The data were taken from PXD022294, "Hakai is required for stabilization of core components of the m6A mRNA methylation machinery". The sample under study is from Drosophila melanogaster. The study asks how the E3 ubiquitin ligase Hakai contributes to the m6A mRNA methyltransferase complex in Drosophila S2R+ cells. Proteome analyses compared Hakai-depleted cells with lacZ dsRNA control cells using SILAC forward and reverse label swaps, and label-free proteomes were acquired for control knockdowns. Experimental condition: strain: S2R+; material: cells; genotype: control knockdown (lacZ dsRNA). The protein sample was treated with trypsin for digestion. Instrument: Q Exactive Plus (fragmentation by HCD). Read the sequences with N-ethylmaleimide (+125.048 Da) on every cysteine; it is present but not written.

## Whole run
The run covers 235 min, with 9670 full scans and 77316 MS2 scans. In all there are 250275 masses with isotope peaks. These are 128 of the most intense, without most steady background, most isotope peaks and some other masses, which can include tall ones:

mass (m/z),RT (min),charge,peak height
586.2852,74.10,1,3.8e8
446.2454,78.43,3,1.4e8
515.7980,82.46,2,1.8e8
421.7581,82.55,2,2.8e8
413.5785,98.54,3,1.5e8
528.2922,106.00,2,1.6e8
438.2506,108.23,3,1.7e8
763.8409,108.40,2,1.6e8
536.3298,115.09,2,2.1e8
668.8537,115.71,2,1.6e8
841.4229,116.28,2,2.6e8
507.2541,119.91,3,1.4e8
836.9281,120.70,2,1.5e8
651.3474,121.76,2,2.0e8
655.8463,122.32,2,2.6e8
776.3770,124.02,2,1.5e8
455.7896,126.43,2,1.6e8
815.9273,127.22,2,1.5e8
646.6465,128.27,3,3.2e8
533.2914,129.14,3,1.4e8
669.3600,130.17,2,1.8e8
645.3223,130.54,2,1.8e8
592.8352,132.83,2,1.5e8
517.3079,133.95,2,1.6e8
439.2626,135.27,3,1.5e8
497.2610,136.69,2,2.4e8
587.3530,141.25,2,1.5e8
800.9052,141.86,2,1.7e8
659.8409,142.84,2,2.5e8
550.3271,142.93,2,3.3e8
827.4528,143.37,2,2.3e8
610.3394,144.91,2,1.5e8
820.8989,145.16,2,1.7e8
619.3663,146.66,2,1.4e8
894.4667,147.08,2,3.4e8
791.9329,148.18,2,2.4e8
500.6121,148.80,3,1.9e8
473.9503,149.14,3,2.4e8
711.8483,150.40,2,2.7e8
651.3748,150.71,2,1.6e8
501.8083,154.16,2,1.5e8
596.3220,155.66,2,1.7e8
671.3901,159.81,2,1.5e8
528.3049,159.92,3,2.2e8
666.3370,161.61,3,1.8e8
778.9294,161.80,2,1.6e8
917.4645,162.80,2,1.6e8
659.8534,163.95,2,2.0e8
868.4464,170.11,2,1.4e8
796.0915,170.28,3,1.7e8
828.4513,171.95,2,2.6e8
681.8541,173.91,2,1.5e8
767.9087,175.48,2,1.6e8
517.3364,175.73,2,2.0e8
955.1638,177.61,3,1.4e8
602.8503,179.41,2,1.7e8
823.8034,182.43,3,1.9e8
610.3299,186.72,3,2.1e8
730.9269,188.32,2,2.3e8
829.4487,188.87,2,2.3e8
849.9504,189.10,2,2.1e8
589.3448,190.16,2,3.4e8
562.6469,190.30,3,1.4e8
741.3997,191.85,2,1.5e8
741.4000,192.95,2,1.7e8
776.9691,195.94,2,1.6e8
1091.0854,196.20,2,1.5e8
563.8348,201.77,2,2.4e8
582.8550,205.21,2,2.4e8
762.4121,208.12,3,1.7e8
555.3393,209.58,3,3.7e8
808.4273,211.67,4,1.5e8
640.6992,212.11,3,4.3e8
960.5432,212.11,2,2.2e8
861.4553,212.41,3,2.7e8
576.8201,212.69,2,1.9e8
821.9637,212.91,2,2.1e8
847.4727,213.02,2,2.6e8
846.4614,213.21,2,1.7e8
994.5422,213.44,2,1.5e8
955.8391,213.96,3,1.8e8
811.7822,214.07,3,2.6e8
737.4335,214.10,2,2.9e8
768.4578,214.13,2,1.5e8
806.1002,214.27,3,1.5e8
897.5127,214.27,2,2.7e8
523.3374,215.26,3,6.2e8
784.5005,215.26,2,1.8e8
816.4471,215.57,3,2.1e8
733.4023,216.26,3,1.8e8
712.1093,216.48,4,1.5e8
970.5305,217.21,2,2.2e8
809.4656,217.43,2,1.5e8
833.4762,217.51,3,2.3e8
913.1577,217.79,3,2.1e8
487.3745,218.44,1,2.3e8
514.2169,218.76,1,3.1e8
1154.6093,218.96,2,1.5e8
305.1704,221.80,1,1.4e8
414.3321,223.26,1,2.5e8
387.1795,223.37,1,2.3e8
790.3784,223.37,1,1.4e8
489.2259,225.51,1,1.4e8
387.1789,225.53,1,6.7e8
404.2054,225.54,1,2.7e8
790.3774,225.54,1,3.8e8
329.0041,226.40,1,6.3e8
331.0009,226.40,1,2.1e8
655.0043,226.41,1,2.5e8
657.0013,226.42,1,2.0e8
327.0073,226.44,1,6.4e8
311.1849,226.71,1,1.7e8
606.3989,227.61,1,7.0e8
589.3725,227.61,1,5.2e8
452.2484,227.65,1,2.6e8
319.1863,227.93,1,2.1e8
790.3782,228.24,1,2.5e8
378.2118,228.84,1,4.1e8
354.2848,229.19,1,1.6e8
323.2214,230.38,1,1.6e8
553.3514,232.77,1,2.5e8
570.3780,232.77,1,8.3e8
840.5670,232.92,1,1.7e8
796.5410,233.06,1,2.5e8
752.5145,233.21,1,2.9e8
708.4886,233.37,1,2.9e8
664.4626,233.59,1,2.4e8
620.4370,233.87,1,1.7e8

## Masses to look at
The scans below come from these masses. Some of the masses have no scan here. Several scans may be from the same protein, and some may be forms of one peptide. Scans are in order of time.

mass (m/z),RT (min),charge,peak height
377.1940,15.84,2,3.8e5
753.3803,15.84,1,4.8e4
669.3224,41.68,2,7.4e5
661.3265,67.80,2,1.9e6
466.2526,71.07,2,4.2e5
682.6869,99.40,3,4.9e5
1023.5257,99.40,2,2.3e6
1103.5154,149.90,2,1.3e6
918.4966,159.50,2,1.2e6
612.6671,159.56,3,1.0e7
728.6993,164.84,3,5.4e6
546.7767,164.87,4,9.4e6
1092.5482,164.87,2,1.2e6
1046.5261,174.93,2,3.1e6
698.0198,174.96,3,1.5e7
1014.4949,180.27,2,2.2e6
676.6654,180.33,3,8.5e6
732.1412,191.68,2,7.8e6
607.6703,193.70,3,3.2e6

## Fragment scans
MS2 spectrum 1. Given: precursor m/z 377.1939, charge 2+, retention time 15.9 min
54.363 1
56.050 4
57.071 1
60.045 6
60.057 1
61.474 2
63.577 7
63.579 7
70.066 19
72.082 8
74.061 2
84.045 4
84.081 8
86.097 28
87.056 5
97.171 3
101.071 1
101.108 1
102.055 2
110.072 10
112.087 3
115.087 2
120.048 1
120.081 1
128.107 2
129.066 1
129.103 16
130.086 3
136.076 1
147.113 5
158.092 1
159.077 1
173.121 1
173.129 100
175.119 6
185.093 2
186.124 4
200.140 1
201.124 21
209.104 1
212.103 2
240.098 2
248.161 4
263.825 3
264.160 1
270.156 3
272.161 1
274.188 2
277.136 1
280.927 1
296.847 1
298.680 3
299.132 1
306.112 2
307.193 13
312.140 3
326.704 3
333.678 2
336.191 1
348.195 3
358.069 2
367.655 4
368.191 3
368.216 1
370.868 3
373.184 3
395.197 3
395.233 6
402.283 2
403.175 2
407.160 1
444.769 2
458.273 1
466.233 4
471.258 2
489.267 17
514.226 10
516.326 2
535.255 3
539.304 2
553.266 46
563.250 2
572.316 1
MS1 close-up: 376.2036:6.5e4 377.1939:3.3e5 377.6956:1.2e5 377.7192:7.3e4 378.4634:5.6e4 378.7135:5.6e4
Putative IDs:
* SLSAM(+15.99)TK - 0.98
Source protein: RRP12-like protein (CG2691, Q9VYA7)
Ion assignments: 173.129 -> a2 | 553.266 -> y5 | 86.097 -> imm(L/I) | 201.124 -> b2 | 489.267 -> y5-CH4SO | 129.103 -> y1-H2O | 84.081 -> imm(K-NH3) | 60.045 -> a1 | 147.113 -> y1 | 466.233 -> y4 | 248.161 -> y2 | 368.191 -> precursor-H2O(2+) | 395.197 -> y3 | 535.255 -> y5-H2O | 130.086 -> y1-NH3 | 74.061 -> imm(T) | 306.112 -> int(SAM(+15.99)) | 333.678 -> y6(2+) | 159.077 -> int(SA) | 407.160 -> int(SAM(+15.99)T) | 101.108 -> imm(K) | 272.161 -> int(LSA) | 277.136 -> y5(2+)

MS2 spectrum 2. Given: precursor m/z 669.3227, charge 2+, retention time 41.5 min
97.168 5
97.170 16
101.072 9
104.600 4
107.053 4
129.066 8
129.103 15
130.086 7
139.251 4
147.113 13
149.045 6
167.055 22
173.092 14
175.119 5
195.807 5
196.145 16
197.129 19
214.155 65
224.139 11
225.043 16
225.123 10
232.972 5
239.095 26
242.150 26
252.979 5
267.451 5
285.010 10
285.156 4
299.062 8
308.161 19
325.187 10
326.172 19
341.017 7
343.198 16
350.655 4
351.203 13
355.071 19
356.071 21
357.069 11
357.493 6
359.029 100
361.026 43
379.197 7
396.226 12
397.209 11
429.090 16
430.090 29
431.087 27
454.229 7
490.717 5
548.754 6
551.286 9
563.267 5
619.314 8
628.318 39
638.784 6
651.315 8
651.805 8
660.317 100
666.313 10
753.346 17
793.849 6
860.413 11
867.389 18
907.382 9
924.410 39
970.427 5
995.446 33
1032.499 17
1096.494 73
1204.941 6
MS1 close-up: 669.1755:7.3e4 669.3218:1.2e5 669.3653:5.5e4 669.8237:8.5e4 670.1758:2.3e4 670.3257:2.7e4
Putative IDs:
* QLTAGNSDAM(+15.99)SVK - 0.99
Source protein: RRP12-like protein (CG2691, Q9VYA7)
Ion assignments: 660.317 -> precursor-H2O(2+) | 1096.494 -> y11 | 214.155 -> a2 | 924.410 -> y9 | 995.446 -> y10 | 242.150 -> b2 | 326.172 -> b3-NH3 | 867.389 -> y8 | 753.346 -> y7 | 1032.499 -> y11-CH4SO | 343.198 -> b3 | 129.103 -> y1-H2O | 173.092 -> int(TA) | 147.113 -> y1 | 396.226 -> b4-H2O | 224.139 -> b2-H2O | 860.413 -> y9-CH4SO | 397.209 -> b4-NH3 | 225.123 -> b2-NH3 | 325.187 -> b3-H2O | 666.313 -> y6 | 101.072 -> a1 | 551.286 -> y5 | 907.382 -> y9-NH3 | 129.066 -> int(AG) | 130.086 -> y1-NH3 | 454.229 -> b5-NH3 | 548.754 -> y11(2+)

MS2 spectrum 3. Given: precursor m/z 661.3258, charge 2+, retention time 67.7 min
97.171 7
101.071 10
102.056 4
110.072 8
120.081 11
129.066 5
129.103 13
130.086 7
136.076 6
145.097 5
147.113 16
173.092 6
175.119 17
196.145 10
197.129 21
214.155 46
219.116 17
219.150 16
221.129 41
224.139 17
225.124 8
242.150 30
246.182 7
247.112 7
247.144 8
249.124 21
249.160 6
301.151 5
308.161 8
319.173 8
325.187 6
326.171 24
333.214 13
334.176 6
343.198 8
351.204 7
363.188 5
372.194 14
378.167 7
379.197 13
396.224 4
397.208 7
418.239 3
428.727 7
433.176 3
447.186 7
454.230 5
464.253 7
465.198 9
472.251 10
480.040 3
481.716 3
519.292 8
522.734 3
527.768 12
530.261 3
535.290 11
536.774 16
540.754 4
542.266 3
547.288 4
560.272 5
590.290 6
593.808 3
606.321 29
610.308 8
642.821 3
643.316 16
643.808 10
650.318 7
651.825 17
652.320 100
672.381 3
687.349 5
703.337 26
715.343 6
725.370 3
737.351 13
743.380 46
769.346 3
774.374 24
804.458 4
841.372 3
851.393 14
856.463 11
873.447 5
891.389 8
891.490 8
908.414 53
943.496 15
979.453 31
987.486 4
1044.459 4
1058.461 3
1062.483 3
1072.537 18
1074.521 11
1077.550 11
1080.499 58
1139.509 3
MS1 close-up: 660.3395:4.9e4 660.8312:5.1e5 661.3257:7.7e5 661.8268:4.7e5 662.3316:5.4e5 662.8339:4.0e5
Relative to scan 2, the neutral mass is about 15.99 Da lighter. The peaks in common include that scan's b2, b3 and y1. Moved by the same mass: that scan's y5 to 535.290, y6 to 650.318, y7 to 737.351, y8 to 851.393, y9 to 908.414.
Putative IDs:
* QLTAGNSDAMSVK - 0.99
Source protein: RRP12-like protein (CG2691, Q9VYA7)
Ion assignments: 652.320 -> precursor-H2O(2+) | 1080.499 -> y11 | 908.414 -> y9 | 214.155 -> a2 | 979.453 -> y10 | 242.150 -> b2 | 326.171 -> b3-NH3 | 224.139 -> b2-H2O | 147.113 -> y1 | 851.393 -> y8 | 737.351 -> y7 | 333.214 -> y3 | 129.103 -> y1-H2O | 535.290 -> y5 | 101.071 -> a1 | 343.198 -> b3 | 891.389 -> y9-NH3 | 225.124 -> b2-NH3 | 246.182 -> y2 | 464.253 -> y4 | 130.086 -> y1-NH3 | 397.208 -> b4-NH3 | 650.318 -> y6 | 325.187 -> b3-H2O | 173.092 -> int(TA) | 145.097 -> int(TA-CO) | 129.066 -> int(AG) | 454.230 -> b5-NH3 | 396.224 -> b4-H2O | 540.754 -> y11(2+) | 1062.483 -> y11-H2O | 841.372 -> b9-NH3 | 481.716 -> y10-NH3(2+) | 1058.461 -> b11-H2O | 769.346 -> b8-H2O

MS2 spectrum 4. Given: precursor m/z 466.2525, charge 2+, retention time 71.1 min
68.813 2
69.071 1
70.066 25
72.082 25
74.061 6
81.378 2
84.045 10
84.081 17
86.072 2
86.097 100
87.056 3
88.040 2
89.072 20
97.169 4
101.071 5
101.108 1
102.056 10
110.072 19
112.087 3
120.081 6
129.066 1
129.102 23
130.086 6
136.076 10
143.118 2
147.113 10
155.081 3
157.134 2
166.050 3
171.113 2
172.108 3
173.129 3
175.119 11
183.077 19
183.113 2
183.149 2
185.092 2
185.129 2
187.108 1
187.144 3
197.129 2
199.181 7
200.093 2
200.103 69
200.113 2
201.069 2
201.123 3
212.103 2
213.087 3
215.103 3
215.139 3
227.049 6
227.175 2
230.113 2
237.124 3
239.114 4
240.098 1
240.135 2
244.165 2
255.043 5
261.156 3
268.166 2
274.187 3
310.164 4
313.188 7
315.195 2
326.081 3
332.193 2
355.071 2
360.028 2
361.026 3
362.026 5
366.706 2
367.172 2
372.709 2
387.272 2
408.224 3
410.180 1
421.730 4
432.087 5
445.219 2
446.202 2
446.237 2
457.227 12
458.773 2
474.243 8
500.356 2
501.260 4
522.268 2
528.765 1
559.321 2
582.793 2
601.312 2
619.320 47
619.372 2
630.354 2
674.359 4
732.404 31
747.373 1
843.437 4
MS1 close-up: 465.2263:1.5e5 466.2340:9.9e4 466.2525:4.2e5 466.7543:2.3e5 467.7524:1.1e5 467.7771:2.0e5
Putative IDs:
* AQLPNGGFK - 0.98
Source protein: RRP12-like protein (CG2691, Q9VYA7)
Ion assignments: 86.097 -> imm(L/I) | 200.103 -> b2 | 619.320 -> y6 | 732.404 -> y7 | 70.066 -> imm(P) | 129.102 -> y1-H2O | 183.077 -> b2-NH3 | 84.081 -> imm(K-NH3) | 84.045 -> imm(Q-NH3) | 147.113 -> y1 | 313.188 -> b3 | 120.081 -> imm(F) | 130.086 -> y1-NH3 | 101.071 -> imm(Q) | 843.437 -> y8-NH3 | 310.164 -> y6(2+) | 172.108 -> a2 | 87.056 -> imm(N) | 408.224 -> y4 | 522.268 -> y5 | 212.103 -> int(PN) | 366.706 -> y7(2+) | 101.108 -> imm(K)

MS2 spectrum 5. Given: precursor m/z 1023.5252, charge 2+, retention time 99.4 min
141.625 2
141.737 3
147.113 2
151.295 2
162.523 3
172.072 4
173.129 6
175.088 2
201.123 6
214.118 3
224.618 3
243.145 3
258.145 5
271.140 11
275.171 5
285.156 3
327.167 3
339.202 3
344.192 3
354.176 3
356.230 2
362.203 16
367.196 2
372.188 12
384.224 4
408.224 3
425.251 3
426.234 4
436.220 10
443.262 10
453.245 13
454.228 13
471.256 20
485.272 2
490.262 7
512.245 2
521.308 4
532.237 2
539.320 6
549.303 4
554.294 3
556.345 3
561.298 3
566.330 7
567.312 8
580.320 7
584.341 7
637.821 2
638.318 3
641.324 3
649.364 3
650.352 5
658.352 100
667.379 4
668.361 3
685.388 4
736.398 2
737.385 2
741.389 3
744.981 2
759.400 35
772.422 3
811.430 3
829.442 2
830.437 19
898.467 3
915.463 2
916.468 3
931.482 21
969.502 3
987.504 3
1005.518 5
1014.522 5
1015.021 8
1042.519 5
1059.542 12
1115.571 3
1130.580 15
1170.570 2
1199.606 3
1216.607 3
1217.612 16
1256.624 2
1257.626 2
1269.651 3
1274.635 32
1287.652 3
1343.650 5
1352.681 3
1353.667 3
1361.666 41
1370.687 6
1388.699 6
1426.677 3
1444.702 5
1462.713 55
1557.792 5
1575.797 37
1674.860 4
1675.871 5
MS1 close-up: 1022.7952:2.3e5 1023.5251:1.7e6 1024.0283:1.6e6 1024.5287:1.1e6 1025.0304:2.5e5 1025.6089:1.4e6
Putative IDs:
* SIGNVLTSGSAQTATPAQSQK - 0.99
Source protein: RRP12-like protein (CG2691, Q9VYA7)
Ion assignments: 658.352 -> y6 | 1462.713 -> y15 | 1361.666 -> y14 | 1575.797 -> y16 | 759.400 -> y7 | 1274.635 -> y13 | 931.482 -> y9 | 471.256 -> b5 | 830.437 -> y8 | 1217.612 -> y12 | 362.203 -> y3 | 1130.580 -> y11 | 453.245 -> b5-H2O | 454.228 -> b5-NH3 | 372.188 -> b4 | 1059.542 -> y10 | 271.140 -> int(GNV) | 443.262 -> a5 | 567.312 -> b6-NH3 | 1015.021 -> precursor-NH3(2+) | 490.262 -> y4 | 584.341 -> b6 | 566.330 -> b6-H2O | 1370.687 -> b15-H2O | 1388.699 -> b15 | 173.129 -> a2 | 201.123 -> b2 | 1343.650 -> y14-H2O | 1557.792 -> y16-H2O | 275.171 -> y2 | 1042.519 -> y10-NH3 | 1675.871 -> y17 iso1 | 1014.522 -> precursor-H2O(2+) | 258.145 -> b3 | 1444.702 -> y15-H2O | 685.388 -> b7 | 384.224 -> int(IGNV) | 667.379 -> b7-H2O | 1674.860 -> y17 | 172.072 -> int(GN) | 641.324 -> y6-NH3 | 556.345 -> a6 | 969.502 -> b11-H2O | 668.361 -> b7-NH3 | 1269.651 -> b14-H2O | 1216.607 -> b13 | 916.468 -> b10 | 1115.571 -> b12 | 772.422 -> b8 | 741.389 -> y7-H2O | 561.298 -> y5 | 898.467 -> b10-H2O | 1287.652 -> b14 | 354.176 -> b4-H2O | 638.318 -> y13(2+) iso1 | 811.430 -> b9-H2O | 285.156 -> int(IGN) | 344.192 -> y3-H2O | 987.504 -> b11 | 214.118 -> int(NV) | 147.113 -> y1 | 829.442 -> b9 | 512.245 -> int(PAQSQ) | 1257.626 -> y13-H2O iso1 | 637.821 -> y13(2+) | 1256.624 -> y13-H2O

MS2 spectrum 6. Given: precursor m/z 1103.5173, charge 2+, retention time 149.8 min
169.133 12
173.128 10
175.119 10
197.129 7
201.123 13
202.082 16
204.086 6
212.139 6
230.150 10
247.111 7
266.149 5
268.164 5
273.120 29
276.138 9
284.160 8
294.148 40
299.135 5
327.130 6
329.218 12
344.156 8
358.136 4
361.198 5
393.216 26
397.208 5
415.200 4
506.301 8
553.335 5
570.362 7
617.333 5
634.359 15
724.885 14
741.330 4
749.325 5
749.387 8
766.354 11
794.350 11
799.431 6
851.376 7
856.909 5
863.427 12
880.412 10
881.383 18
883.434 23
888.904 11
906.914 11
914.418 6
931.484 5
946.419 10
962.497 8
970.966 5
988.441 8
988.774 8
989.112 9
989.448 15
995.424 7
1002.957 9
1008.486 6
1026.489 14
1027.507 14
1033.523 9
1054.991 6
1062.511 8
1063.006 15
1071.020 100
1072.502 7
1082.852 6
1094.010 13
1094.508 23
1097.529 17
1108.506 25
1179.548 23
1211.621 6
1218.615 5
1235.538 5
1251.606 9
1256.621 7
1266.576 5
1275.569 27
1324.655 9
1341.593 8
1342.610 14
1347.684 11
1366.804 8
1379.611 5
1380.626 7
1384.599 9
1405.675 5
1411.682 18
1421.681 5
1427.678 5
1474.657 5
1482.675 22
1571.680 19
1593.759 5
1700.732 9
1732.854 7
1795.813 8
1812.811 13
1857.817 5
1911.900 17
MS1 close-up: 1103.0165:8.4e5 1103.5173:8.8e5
Putative IDs:
* SLIDCHSNLAYNDQLVM(+15.99)K isolated at M+1 - 0.99
Source protein: RRP12-like protein (CG2691, Q9VYA7)
Ion assignments: 1071.020 -> precursor-CH4SO(2+) | 294.148 -> y2 | 393.216 -> y3 | 1108.506 -> b9 | 1094.508 -> precursor-NH3(2+) | 1179.548 -> b10 | 1571.680 -> b13 | 881.383 -> b7 | 1411.682 -> y12 | 1097.529 -> y9 | 1911.900 -> b16 | 634.359 -> y5 | 1342.610 -> b11 | 1026.489 -> y8 | 201.123 -> b2 | 1094.010 -> precursor-H2O(2+) | 1812.811 -> b15 | 863.427 -> y7 | 329.218 -> y3-CH4SO | 1347.684 -> y12-CH4SO | 766.354 -> a6 | 794.350 -> b6 | 906.914 -> b15(2+) | 888.904 -> y14(2+) | 946.419 -> y15(2+) | 230.150 -> y2-CH4SO | 173.128 -> a2 | 1324.655 -> y11 | 1002.957 -> y16(2+) | 276.138 -> y2-H2O | 506.301 -> y4 | 962.497 -> y8-CH4SO | 749.387 -> y6 | 995.424 -> b8 | 570.362 -> y5-CH4SO | 799.431 -> y7-CH4SO | 1008.486 -> y8-H2O | 914.418 -> y15-CH4SO(2+) | 856.909 -> y14-CH4SO(2+) | 617.333 -> y5-NH3 | 970.966 -> y16-CH4SO(2+) | 358.136 -> int(NDQ)

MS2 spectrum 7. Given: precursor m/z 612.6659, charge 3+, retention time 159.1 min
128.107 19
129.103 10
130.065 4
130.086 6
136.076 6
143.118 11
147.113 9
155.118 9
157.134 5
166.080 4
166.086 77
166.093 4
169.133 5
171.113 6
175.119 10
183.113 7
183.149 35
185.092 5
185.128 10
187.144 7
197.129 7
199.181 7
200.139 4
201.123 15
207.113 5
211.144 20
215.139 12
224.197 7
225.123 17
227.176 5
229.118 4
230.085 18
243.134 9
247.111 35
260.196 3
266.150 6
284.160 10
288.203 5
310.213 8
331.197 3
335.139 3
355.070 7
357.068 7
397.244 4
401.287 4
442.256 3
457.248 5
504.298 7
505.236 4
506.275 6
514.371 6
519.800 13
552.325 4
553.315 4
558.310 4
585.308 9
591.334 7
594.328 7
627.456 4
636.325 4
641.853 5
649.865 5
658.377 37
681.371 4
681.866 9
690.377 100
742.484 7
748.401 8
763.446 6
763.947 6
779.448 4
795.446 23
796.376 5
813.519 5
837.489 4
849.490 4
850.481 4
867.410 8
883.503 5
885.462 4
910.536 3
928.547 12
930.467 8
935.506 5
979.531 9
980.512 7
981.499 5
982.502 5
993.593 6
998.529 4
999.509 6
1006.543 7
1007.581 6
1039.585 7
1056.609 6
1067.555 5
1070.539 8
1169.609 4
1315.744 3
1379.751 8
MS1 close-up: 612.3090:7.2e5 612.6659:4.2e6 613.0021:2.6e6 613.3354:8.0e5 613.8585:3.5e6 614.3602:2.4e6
Putative IDs:
* VM(+15.99)PIPLVANHLEAIM(+15.99)R - 0.99
Source protein: RRP12-like protein (CG2691, Q9VYA7)
Ion assignments: 690.377 -> y12(2+) | 658.377 -> y12-CH4SO(2+) | 247.111 -> b2 | 795.446 -> y14(2+) | 175.119 -> y1 | 681.866 -> y12-NH3(2+) | 585.308 -> y10(2+) | 1379.751 -> y12 | 1070.539 -> y9 | 310.213 -> int(PLV) | 748.401 -> y6 | 591.334 -> precursor-CH4SO(3+) | 183.113 -> b2-CH4SO | 1006.543 -> y9-CH4SO | 999.509 -> y8 | 763.947 -> y14-CH4SO(2+) iso1 | 506.275 -> y4 | 763.446 -> y14-CH4SO(2+) | 935.506 -> y8-CH4SO | 641.853 -> y11(2+) | 457.248 -> b4 | 982.502 -> y8-H2O iso1 | 981.499 -> y8-H2O | 1169.609 -> y10 | 885.462 -> y7 | 837.489 -> b8 | 681.371 -> y12-H2O(2+) | 1315.744 -> y12-CH4SO

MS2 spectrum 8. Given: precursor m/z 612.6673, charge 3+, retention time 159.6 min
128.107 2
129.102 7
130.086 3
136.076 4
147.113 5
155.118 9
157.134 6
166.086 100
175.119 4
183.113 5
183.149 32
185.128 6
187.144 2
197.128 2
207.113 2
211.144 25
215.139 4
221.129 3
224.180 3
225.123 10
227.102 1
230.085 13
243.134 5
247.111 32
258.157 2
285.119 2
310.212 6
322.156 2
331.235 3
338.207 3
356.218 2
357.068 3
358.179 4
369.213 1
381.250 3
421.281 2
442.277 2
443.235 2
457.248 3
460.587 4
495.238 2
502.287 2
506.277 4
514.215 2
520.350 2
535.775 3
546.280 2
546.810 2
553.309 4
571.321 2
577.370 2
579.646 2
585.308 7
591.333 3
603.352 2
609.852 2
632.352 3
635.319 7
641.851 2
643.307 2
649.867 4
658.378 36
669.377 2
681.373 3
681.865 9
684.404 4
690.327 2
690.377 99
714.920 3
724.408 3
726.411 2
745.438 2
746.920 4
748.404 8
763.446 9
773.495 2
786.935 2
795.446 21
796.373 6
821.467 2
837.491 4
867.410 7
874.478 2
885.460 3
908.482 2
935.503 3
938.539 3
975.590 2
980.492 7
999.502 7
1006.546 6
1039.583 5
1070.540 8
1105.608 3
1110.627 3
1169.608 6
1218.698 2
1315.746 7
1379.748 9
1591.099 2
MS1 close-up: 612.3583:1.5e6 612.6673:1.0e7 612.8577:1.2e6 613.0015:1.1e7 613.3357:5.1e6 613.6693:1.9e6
Same precursor as scan 7 and at about the same time. The peaks in common include scan 7's y8, y9, y10, y10(2+), y11(2+), y12, y12(2+) and y14(2+).
Putative IDs:
* VM(+15.99)PIPLVANHLEAIM(+15.99)R - 0.99
Source protein: RRP12-like protein (CG2691, Q9VYA7)
Ion assignments: 690.377 -> y12(2+) | 658.378 -> y12-CH4SO(2+) | 247.111 -> b2 | 795.446 -> y14(2+) | 1379.748 -> y12 | 681.865 -> y12-NH3(2+) | 763.446 -> y14-CH4SO(2+) | 1070.540 -> y9 | 748.404 -> y6 | 1315.746 -> y12-CH4SO | 999.502 -> y8 | 585.308 -> y10(2+) | 635.319 -> y5 | 310.212 -> int(PLV) | 1006.546 -> y9-CH4SO | 1169.608 -> y10 | 183.113 -> b2-CH4SO | 358.179 -> int(M(+15.99)PI) | 506.277 -> y4 | 837.491 -> b8 | 175.119 -> y1 | 746.920 -> y13(2+) | 553.309 -> y10-CH4SO(2+) | 684.404 -> y6-CH4SO | 885.460 -> y7 | 1105.608 -> y10-CH4SO | 591.333 -> precursor-CH4SO(3+) | 381.250 -> int(PLVA) | 935.503 -> y8-CH4SO | 632.352 -> int(PLVANH) | 457.248 -> b4 | 681.373 -> y12-H2O(2+) | 714.920 -> y13-CH4SO(2+) | 535.775 -> y9(2+) | 579.646 -> y15(3+) | 786.935 -> y14-NH3(2+) | 773.495 -> b8-CH4SO | 421.281 -> int(PIPL) | 641.851 -> y11(2+) | 1218.698 -> y11-CH4SO | 520.350 -> int(PIPLV) | 442.277 -> y4-CH4SO | 258.157 -> y2-CH4SO | 571.321 -> y5-CH4SO | 609.852 -> y11-CH4SO(2+) | 443.235 -> y7(2+) | 821.467 -> y7-CH4SO | 322.156 -> y2

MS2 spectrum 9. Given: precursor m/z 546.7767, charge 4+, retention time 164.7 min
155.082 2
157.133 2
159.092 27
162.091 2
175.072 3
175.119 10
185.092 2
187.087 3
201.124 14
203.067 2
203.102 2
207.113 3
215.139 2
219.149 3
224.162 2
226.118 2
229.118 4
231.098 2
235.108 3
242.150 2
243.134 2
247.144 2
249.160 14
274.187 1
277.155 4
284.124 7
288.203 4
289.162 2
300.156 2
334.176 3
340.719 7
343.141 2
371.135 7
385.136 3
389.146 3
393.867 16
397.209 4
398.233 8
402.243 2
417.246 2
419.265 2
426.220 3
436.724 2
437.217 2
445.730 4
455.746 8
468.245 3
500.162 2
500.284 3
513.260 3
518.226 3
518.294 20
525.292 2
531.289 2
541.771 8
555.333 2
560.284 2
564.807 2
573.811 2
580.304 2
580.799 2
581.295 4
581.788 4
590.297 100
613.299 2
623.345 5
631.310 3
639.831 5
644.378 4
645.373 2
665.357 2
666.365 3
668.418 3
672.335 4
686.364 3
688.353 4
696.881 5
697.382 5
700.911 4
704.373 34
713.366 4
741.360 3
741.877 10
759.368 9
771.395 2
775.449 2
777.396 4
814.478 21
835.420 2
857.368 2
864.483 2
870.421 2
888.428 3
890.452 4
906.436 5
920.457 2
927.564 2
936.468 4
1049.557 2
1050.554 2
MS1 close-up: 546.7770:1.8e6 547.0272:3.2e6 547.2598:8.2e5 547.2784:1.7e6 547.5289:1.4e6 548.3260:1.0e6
Putative IDs:
* FSPGELAGFVPGDDDVIHRR - 0.99
Source protein: RRP12-like protein (CG2691, Q9VYA7)
Ion assignments: 590.297 -> y10(2+) | 393.867 -> y10(3+) | 741.877 -> y13(2+) | 175.119 -> y1 | 759.368 -> b8 | 455.746 -> y7(2+) | 398.233 -> y6(2+) | 541.771 -> y9(2+) | 340.719 -> y5(2+) | 284.124 -> int(PGE) | 906.436 -> b9 | 639.831 -> y11(2+) | 581.788 -> y10-NH3(2+) | 777.396 -> y14(2+) | 397.209 -> int(PGEL) | 581.295 -> y10-H2O(2+) | 713.366 -> y12(2+) | 888.428 -> b9-H2O | 741.360 -> b8-H2O | 219.149 -> int(FV-CO) | 468.245 -> int(PGELA) | 235.108 -> b2 | 207.113 -> a2 | 385.136 -> int(PGDD) | 631.310 -> b6 | 513.260 -> y8(2+) | 518.226 -> b5 | 155.082 -> int(PG) | 242.150 -> int(LAG) | 500.162 -> int(PGDDD) | 243.134 -> int(EL) | 185.092 -> int(SP) | 613.299 -> b6-H2O | 215.139 -> int(EL-CO) | 300.156 -> int(GEL) | 247.144 -> int(FV)
Probable co-eluting peptide: DLTEQLTFYVHNR (3+, m/z 545.94): 229.118 -> b2 | 289.162 -> y2 | 426.220 -> y3 | 525.292 -> y4 | 688.353 -> y5 | 835.420 -> y6 | 936.468 -> y7 | 1049.557 -> y8

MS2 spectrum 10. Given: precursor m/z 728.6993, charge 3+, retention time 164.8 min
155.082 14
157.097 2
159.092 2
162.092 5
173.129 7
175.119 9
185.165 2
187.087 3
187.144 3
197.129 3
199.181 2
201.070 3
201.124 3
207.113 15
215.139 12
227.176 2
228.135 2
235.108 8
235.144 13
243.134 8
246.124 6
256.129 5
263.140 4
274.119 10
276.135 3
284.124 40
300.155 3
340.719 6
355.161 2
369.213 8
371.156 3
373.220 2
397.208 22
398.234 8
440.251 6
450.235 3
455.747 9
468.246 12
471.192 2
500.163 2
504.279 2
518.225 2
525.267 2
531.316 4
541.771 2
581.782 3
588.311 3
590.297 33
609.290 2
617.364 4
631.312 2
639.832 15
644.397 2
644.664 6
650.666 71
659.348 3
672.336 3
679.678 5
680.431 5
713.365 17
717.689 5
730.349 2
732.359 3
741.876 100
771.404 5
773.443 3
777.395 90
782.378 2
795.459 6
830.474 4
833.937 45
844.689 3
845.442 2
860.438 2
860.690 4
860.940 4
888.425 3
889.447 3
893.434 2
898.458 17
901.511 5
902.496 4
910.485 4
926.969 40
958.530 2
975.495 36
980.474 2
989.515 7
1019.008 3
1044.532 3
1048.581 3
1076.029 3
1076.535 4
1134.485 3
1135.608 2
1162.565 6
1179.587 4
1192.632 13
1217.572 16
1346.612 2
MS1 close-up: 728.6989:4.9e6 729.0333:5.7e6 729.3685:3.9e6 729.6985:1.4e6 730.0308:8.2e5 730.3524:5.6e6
Same neutral mass as scan 9, in a different charge state and at about the same time. Shared peaks include that scan's y6(2+), y7(2+), y9(2+), y10(2+), y11(2+), y12(2+), y13(2+) and y14(2+).
Putative IDs:
* FSPGELAGFVPGDDDVIHRR - 0.99
Source protein: RRP12-like protein (CG2691, Q9VYA7)
Ion assignments: 741.876 -> y13(2+) | 777.395 -> y14(2+) | 650.666 -> y18(3+) | 833.937 -> y15(2+) | 284.124 -> int(PGE) | 926.969 -> y17(2+) | 975.495 -> y18(2+) | 590.297 -> y10(2+) | 397.208 -> int(PGEL) | 898.458 -> y16(2+) | 713.365 -> y12(2+) | 639.832 -> y11(2+) | 207.113 -> a2 | 155.082 -> int(PG) | 468.246 -> int(PGELA) | 215.139 -> int(EL-CO) | 455.747 -> y7(2+) | 175.119 -> y1 | 243.134 -> int(EL) | 398.234 -> y6(2+) | 235.108 -> b2 | 340.719 -> y5(2+) | 795.459 -> y6 | 1162.565 -> y10-NH3 | 679.678 -> y19(3+) | 680.431 -> y5 | 910.485 -> y7 | 1179.587 -> y10 | 888.425 -> b9-H2O | 581.782 -> y10-NH3(2+) | 371.156 -> int(SPGE) | 300.155 -> int(GEL) | 1019.008 -> y19(2+) | 889.447 -> y16-H2O(2+) | 276.135 -> int(AGF) | 197.129 -> int(VP) | 631.312 -> b6 | 525.267 -> int(PGELAG) | 500.163 -> int(PGDDD) | 518.225 -> b5 | 541.771 -> y9(2+)

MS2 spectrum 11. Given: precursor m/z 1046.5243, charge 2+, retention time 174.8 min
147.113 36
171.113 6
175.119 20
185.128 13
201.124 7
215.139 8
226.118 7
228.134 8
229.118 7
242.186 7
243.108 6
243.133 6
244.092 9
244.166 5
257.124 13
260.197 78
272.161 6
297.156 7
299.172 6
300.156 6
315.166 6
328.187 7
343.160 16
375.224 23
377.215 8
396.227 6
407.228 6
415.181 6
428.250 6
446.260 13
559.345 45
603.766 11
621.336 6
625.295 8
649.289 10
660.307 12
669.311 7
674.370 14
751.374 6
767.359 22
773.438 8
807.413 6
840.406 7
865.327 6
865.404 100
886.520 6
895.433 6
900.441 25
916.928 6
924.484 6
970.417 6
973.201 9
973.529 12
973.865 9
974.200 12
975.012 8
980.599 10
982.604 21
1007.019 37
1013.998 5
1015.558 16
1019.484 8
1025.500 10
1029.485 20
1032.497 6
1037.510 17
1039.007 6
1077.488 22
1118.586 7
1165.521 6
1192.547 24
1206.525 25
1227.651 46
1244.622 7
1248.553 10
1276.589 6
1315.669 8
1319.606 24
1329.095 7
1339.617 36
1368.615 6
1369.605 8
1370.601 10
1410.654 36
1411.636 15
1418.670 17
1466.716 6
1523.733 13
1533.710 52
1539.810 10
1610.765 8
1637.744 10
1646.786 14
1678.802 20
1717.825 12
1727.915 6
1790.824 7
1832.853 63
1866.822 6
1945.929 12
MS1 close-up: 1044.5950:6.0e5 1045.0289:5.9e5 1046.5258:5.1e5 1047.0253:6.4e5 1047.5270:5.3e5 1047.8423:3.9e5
Putative IDs:
* STYIREDPDEIVDLADLK - 0.99
Source protein: RRP12-like protein (CG2691, Q9VYA7)
Ion assignments: 865.404 -> b7 | 260.197 -> y2 | 1832.853 -> b16 | 1533.710 -> b13 | 1227.651 -> y11 | 559.345 -> y5 | 147.113 -> y1 | 1206.525 -> b10 | 1319.606 -> b11 | 375.224 -> y3 | 767.359 -> b13(2+) | 1077.488 -> b9 | 1037.510 -> precursor-H2O(2+) | 1418.670 -> b12 | 1015.558 -> y9 | 674.370 -> y6 | 1646.786 -> b14 | 446.260 -> y4 | 185.128 -> int(LA) | 1945.929 -> b17 | 1717.825 -> b15 | 660.307 -> b11(2+) | 603.766 -> b10(2+) | 773.438 -> y7 | 1610.765 -> y14-NH3 | 215.139 -> int(EI-CO) | 328.187 -> int(IVD) | 242.186 -> y2-H2O | 229.118 -> int(DL) | 669.311 -> int(PDEIVD) | 201.124 -> int(DL-CO) | 916.928 -> b16(2+) | 621.336 -> b5 | 243.133 -> int(EI) | 886.520 -> y8 | 300.156 -> int(DLA) | 415.181 -> int(DLAD) | 428.250 -> y4-H2O

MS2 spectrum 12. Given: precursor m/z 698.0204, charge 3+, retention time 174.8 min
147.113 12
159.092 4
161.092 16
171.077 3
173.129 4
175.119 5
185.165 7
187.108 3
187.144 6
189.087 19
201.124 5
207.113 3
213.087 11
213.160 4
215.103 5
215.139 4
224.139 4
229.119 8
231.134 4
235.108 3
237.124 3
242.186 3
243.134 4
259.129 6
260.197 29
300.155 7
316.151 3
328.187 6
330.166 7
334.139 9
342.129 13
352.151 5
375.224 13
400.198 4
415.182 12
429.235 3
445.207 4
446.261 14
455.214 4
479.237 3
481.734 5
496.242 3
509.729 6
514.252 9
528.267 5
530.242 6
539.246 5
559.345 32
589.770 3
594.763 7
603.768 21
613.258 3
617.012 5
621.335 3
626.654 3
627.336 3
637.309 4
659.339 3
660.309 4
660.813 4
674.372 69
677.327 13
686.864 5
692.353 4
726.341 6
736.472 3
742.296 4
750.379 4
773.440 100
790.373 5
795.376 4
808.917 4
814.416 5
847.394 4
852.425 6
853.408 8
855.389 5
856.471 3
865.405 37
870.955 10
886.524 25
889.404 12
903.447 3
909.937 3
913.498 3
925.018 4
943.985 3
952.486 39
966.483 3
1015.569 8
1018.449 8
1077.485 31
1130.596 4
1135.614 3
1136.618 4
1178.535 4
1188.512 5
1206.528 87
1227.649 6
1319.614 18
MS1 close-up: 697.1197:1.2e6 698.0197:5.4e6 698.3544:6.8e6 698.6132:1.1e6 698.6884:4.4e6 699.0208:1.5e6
The same neutral mass as scan 11, at another charge and at about the same time. Recurring here: that scan's y3, y4, y5, y6, y7, y8, y9 and y11.
Putative IDs:
* STYIREDPDEIVDLADLK - 0.99
Source protein: RRP12-like protein (CG2691, Q9VYA7)
Ion assignments: 773.440 -> y7 | 1206.528 -> b10 | 674.372 -> y6 | 952.486 -> y16(2+) | 865.405 -> b7 | 559.345 -> y5 | 1077.485 -> b9 | 260.197 -> y2 | 886.524 -> y8 | 603.768 -> b10(2+) | 189.087 -> b2 | 1319.614 -> b11 | 161.092 -> a2 | 446.261 -> y4 | 375.224 -> y3 | 342.129 -> int(EDP) | 415.182 -> int(DLAD) | 147.113 -> y1 | 213.087 -> int(DP) | 870.955 -> y15(2+) | 334.139 -> b3-H2O | 1015.569 -> y9 | 229.119 -> int(DL) | 594.763 -> b10-H2O(2+) | 185.165 -> int(IV-CO) | 300.155 -> int(DLA) | 328.187 -> int(IVD) | 1227.649 -> y11 | 530.242 -> b9-H2O(2+) | 539.246 -> b9(2+) | 1188.512 -> b10-H2O | 814.416 -> y14(2+) | 201.124 -> int(DL-CO) | 352.151 -> b3 | 481.734 -> b8(2+) | 215.103 -> int(VD) | 750.379 -> b6 | 243.134 -> int(EI) | 1130.596 -> y10 | 660.813 -> b11(2+) iso1 | 213.160 -> int(IV) | 455.214 -> int(PDEI) | 215.139 -> int(EI-CO) | 847.394 -> b7-H2O | 1178.535 -> a10 | 660.309 -> b11(2+) | 621.335 -> b5 | 242.186 -> y2-H2O | 187.108 -> int(VD-CO) | 171.077 -> b2-H2O | 429.235 -> y4-NH3

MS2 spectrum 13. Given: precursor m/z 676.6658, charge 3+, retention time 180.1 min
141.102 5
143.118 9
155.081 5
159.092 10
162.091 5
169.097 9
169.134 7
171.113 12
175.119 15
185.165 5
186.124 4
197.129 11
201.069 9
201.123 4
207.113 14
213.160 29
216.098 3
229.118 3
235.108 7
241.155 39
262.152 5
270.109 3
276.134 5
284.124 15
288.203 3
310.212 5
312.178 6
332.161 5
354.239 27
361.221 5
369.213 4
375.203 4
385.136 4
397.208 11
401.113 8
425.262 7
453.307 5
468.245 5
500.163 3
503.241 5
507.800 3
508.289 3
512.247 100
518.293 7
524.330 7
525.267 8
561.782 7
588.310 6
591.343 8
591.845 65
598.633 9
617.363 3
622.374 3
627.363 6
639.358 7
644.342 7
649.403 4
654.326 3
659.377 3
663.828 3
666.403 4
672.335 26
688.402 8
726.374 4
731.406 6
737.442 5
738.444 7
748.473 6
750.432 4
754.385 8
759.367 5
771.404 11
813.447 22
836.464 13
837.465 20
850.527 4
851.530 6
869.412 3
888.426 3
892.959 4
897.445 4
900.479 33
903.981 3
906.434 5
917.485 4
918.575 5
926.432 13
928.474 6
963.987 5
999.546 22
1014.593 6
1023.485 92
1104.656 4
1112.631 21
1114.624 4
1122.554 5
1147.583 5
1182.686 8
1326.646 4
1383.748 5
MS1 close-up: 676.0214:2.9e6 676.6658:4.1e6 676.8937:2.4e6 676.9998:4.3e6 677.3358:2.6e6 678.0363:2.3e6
Compared with scan 10, this peptide measures about 156.10 Da lighter. Recurring here: that scan's b2 and y1. Moved by the same mass, divided by the ion's charge: that scan's y5 to 524.330 (y4 here), y6 to 639.358 (y5 here), y7 to 754.385 (y6 here), y10 to 1023.485 (y9 here), y10(2+) to 512.247 (y9(2+) here).
Putative IDs:
* FSPGELAGFVPGDDDVIHR - 0.99
Source protein: RRP12-like protein (CG2691, Q9VYA7)
Ion assignments: 512.247 -> y9(2+) | 1023.485 -> y9 | 175.119 -> y1 | 284.124 -> int(PGE) | 207.113 -> a2 | 926.432 -> y8 | 397.208 -> int(PGEL) | 598.633 -> y17(3+) | 754.385 -> y6 | 525.267 -> int(PGELAG) | 235.108 -> b2 | 561.782 -> y10(2+) | 524.330 -> y4 | 425.262 -> y3 | 639.358 -> y5 | 312.178 -> y2 | 1122.554 -> y10 | 906.434 -> b9 | 759.367 -> b8 | 332.161 -> b3 | 468.245 -> int(PGELA) | 276.134 -> int(AGF) | 503.241 -> y9-H2O(2+) | 1326.646 -> y12 | 897.445 -> y17(2+) | 385.136 -> int(PGDD) | 375.203 -> int(AGFV) | 270.109 -> int(PGD) | 500.163 -> int(PGDDD) | 869.412 -> y7 | 663.828 -> y12(2+) | 888.426 -> b9-H2O
Probable co-eluting peptide: VAAGSQEYDWGIVLNFKK (3+, m/z 675.69): 171.113 -> b2 | 649.403 -> y5 | 748.473 -> y6 | 918.575 -> y8 | 1104.656 -> y9

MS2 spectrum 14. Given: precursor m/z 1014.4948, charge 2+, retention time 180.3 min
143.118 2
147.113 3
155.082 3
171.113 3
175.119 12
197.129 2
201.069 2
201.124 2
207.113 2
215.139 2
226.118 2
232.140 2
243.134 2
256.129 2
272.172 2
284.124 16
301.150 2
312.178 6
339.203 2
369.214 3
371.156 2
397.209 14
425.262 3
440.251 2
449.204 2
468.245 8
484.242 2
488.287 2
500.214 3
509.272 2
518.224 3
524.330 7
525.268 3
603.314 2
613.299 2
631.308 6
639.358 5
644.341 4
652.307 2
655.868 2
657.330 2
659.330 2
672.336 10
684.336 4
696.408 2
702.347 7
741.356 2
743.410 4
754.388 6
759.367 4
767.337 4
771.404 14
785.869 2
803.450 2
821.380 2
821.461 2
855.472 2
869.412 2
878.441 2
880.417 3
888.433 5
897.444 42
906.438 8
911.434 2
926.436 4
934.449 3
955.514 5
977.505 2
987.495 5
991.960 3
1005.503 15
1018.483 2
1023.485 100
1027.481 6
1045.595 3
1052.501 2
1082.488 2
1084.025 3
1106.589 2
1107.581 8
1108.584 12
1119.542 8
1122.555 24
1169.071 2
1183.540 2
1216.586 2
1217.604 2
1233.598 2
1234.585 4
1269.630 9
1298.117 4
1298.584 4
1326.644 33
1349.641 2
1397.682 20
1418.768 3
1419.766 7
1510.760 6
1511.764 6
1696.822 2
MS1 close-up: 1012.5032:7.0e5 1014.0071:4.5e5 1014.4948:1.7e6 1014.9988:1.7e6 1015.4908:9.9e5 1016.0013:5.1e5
The same neutral mass as scan 13, at another charge and at about the same time. Shared peaks include that scan's y5, y6, y7, y8, y9, y10, y12 and y17(2+).
Putative IDs:
* FSPGELAGFVPGDDDVIHR - 0.99
Source protein: RRP12-like protein (CG2691, Q9VYA7)
Ion assignments: 1023.485 -> y9 | 897.444 -> y17(2+) | 1326.644 -> y12 | 1122.555 -> y10 | 1397.682 -> y13 | 284.124 -> int(PGE) | 1005.503 -> b10 | 397.209 -> int(PGEL) | 175.119 -> y1 | 1269.630 -> y11 | 906.438 -> b9 | 468.245 -> int(PGELA) | 524.330 -> y4 | 702.347 -> b7 | 1511.764 -> y14 iso1 | 631.308 -> b6 | 312.178 -> y2 | 754.388 -> y6 | 1510.760 -> y14 | 888.433 -> b9-H2O | 639.358 -> y5 | 987.495 -> b10-H2O | 926.436 -> y8 | 684.336 -> b7-H2O | 759.367 -> b8 | 518.224 -> b5 | 425.262 -> y3 | 155.082 -> int(PG) | 500.214 -> b5-H2O | 525.268 -> int(PGELAG) | 977.505 -> a10 | 207.113 -> a2 | 1696.822 -> y16 | 878.441 -> a9 | 613.299 -> b6-H2O | 869.412 -> y7 | 215.139 -> int(EL-CO) | 603.314 -> a6 | 243.134 -> int(EL) | 197.129 -> int(VP) | 371.156 -> int(SPGE) | 741.356 -> b8-H2O

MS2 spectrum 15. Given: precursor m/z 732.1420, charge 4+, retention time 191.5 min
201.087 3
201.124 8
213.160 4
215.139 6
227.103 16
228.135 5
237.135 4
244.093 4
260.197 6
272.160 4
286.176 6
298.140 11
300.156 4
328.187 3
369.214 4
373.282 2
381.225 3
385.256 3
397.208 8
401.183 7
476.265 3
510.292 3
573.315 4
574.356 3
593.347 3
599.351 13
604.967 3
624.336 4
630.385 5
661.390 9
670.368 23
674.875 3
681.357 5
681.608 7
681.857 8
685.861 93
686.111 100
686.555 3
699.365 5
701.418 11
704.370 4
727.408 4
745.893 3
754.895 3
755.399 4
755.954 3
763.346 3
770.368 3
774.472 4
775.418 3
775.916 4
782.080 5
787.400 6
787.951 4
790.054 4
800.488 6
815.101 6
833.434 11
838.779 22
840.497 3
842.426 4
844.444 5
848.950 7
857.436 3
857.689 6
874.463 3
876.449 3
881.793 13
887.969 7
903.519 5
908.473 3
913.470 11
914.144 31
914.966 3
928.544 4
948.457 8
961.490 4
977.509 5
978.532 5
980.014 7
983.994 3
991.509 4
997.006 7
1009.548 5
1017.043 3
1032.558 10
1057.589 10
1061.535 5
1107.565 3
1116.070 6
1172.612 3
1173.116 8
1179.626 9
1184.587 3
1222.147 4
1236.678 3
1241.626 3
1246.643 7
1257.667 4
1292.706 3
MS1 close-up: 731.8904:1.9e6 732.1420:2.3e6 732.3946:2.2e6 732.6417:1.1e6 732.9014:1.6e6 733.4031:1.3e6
Putative IDs:
* AIPEAVLNYKEFSNYKEQVAEQLIK isolated at M+1 - 0.99
Source protein: RRP12-like protein (CG2691, Q9VYA7)
Ion assignments: 686.111 -> y23(4+) iso1 | 685.861 -> y23(4+) | 914.144 -> y23(3+) | 838.779 -> y21(3+) | 881.793 -> y22(3+) | 298.140 -> int(PEA) | 913.470 -> y15(2+) | 701.418 -> y6 | 1057.589 -> y9 | 1173.116 -> y19(2+) iso1 | 397.208 -> int(PEAV) | 848.950 -> y14(2+) | 260.197 -> y2 | 800.488 -> y7 | 1116.070 -> y18(2+) | 815.101 -> y20(3+) | 630.385 -> y5 | 782.080 -> y19(3+) | 977.509 -> y16(2+) | 928.544 -> y8 | 775.916 -> y13(2+) iso1 | 1257.667 -> y21(2+) | 300.156 -> int(EAV) | 624.336 -> int(PEAVLN) | 1222.147 -> y20(2+) | 775.418 -> y13(2+) | 1172.612 -> y19(2+) | 510.292 -> int(PEAVL) | 593.347 -> y10(2+) | 1107.565 -> y18-NH3(2+) | 674.875 -> y11(2+) | 373.282 -> y3

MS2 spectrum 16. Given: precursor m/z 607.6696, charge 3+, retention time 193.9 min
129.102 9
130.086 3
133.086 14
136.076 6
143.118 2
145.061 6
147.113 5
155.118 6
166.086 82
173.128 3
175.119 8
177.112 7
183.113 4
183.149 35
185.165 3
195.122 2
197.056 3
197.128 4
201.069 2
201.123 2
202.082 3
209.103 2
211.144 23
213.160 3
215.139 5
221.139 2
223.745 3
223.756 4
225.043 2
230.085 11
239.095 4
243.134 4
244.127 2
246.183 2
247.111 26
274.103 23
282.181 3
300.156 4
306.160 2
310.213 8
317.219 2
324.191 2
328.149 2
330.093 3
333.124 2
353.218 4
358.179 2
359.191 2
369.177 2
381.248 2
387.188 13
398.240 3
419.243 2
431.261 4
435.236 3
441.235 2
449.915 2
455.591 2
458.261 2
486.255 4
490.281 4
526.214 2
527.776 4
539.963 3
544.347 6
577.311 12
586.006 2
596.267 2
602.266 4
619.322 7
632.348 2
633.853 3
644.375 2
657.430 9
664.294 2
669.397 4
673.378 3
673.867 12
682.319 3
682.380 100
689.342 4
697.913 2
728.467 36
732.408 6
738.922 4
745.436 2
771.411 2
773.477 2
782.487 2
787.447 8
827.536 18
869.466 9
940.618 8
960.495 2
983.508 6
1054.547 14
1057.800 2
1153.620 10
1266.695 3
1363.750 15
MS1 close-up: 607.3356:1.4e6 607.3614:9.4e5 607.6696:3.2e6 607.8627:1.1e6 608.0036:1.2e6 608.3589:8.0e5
Putative IDs:
* VM(+15.99)PIPLVANHLEAIMR isolated at M+1 - 0.99
Source protein: RRP12-like protein (CG2691, Q9VYA7)
Ion assignments: 682.380 -> y12(2+) | 247.111 -> b2 | 1363.750 -> y12 | 1054.547 -> y9 | 673.867 -> y12-NH3(2+) | 577.311 -> y10(2+) | 1153.620 -> y10 | 869.466 -> y7 | 310.213 -> int(PLV) | 787.447 -> y14(2+) | 175.119 -> y1 | 619.322 -> y5 | 732.408 -> y6 | 983.508 -> y8 | 490.281 -> y4 | 183.113 -> b2-CH4SO | 527.776 -> y9(2+) | 738.922 -> y13(2+) | 1266.695 -> y11 | 435.236 -> y7(2+) | 633.853 -> y11(2+) | 398.240 -> int(LVAN) | 673.378 -> y12-H2O(2+) | 306.160 -> y2 | 632.348 -> int(PLVANH) | 419.243 -> y3 | 586.006 -> precursor-CH4SO(3+) | 358.179 -> int(M(+15.99)PI) | 381.248 -> int(PLVA)

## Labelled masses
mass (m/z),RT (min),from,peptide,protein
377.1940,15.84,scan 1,SLSAM(+15.99)TK,CG2691
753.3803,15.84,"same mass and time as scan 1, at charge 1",SLSAM(+15.99)TK,CG2691
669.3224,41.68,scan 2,QLTAGNSDAM(+15.99)SVK,CG2691
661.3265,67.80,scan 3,QLTAGNSDAMSVK,CG2691
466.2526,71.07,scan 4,AQLPNGGFK,CG2691
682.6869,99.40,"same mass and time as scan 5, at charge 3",SIGNVLTSGSAQTATPAQSQK,CG2691
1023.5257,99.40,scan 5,SIGNVLTSGSAQTATPAQSQK,CG2691
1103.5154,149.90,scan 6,SLIDCHSNLAYNDQLVM(+15.99)K isolated at M+1,CG2691
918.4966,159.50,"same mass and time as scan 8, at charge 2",VM(+15.99)PIPLVANHLEAIM(+15.99)R,CG2691
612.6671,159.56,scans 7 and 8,VM(+15.99)PIPLVANHLEAIM(+15.99)R,CG2691
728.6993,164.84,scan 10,FSPGELAGFVPGDDDVIHRR,CG2691
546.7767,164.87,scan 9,FSPGELAGFVPGDDDVIHRR,CG2691
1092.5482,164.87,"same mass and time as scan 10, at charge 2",FSPGELAGFVPGDDDVIHRR,CG2691
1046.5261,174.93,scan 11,STYIREDPDEIVDLADLK,CG2691
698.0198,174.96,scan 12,STYIREDPDEIVDLADLK,CG2691
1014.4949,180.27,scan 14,FSPGELAGFVPGDDDVIHR,CG2691
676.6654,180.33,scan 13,FSPGELAGFVPGDDDVIHR,CG2691
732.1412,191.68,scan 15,AIPEAVLNYKEFSNYKEQVAEQLIK isolated at M+1,CG2691
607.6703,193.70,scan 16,VM(+15.99)PIPLVANHLEAIMR isolated at M+1,CG2691

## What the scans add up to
- Scans 1, 2, 3, 4, 5, 6, 7, 8, 9, 10, 11, 12, 13, 14, 15 and 16: 10 peptides of RRP12-like protein (CG2691, Q9VYA7). These scans cover residues 881-923, 1008-1030, 1051-1070, 1149-1187, 1190-1198 and 1295-1307 of its 1384 residues.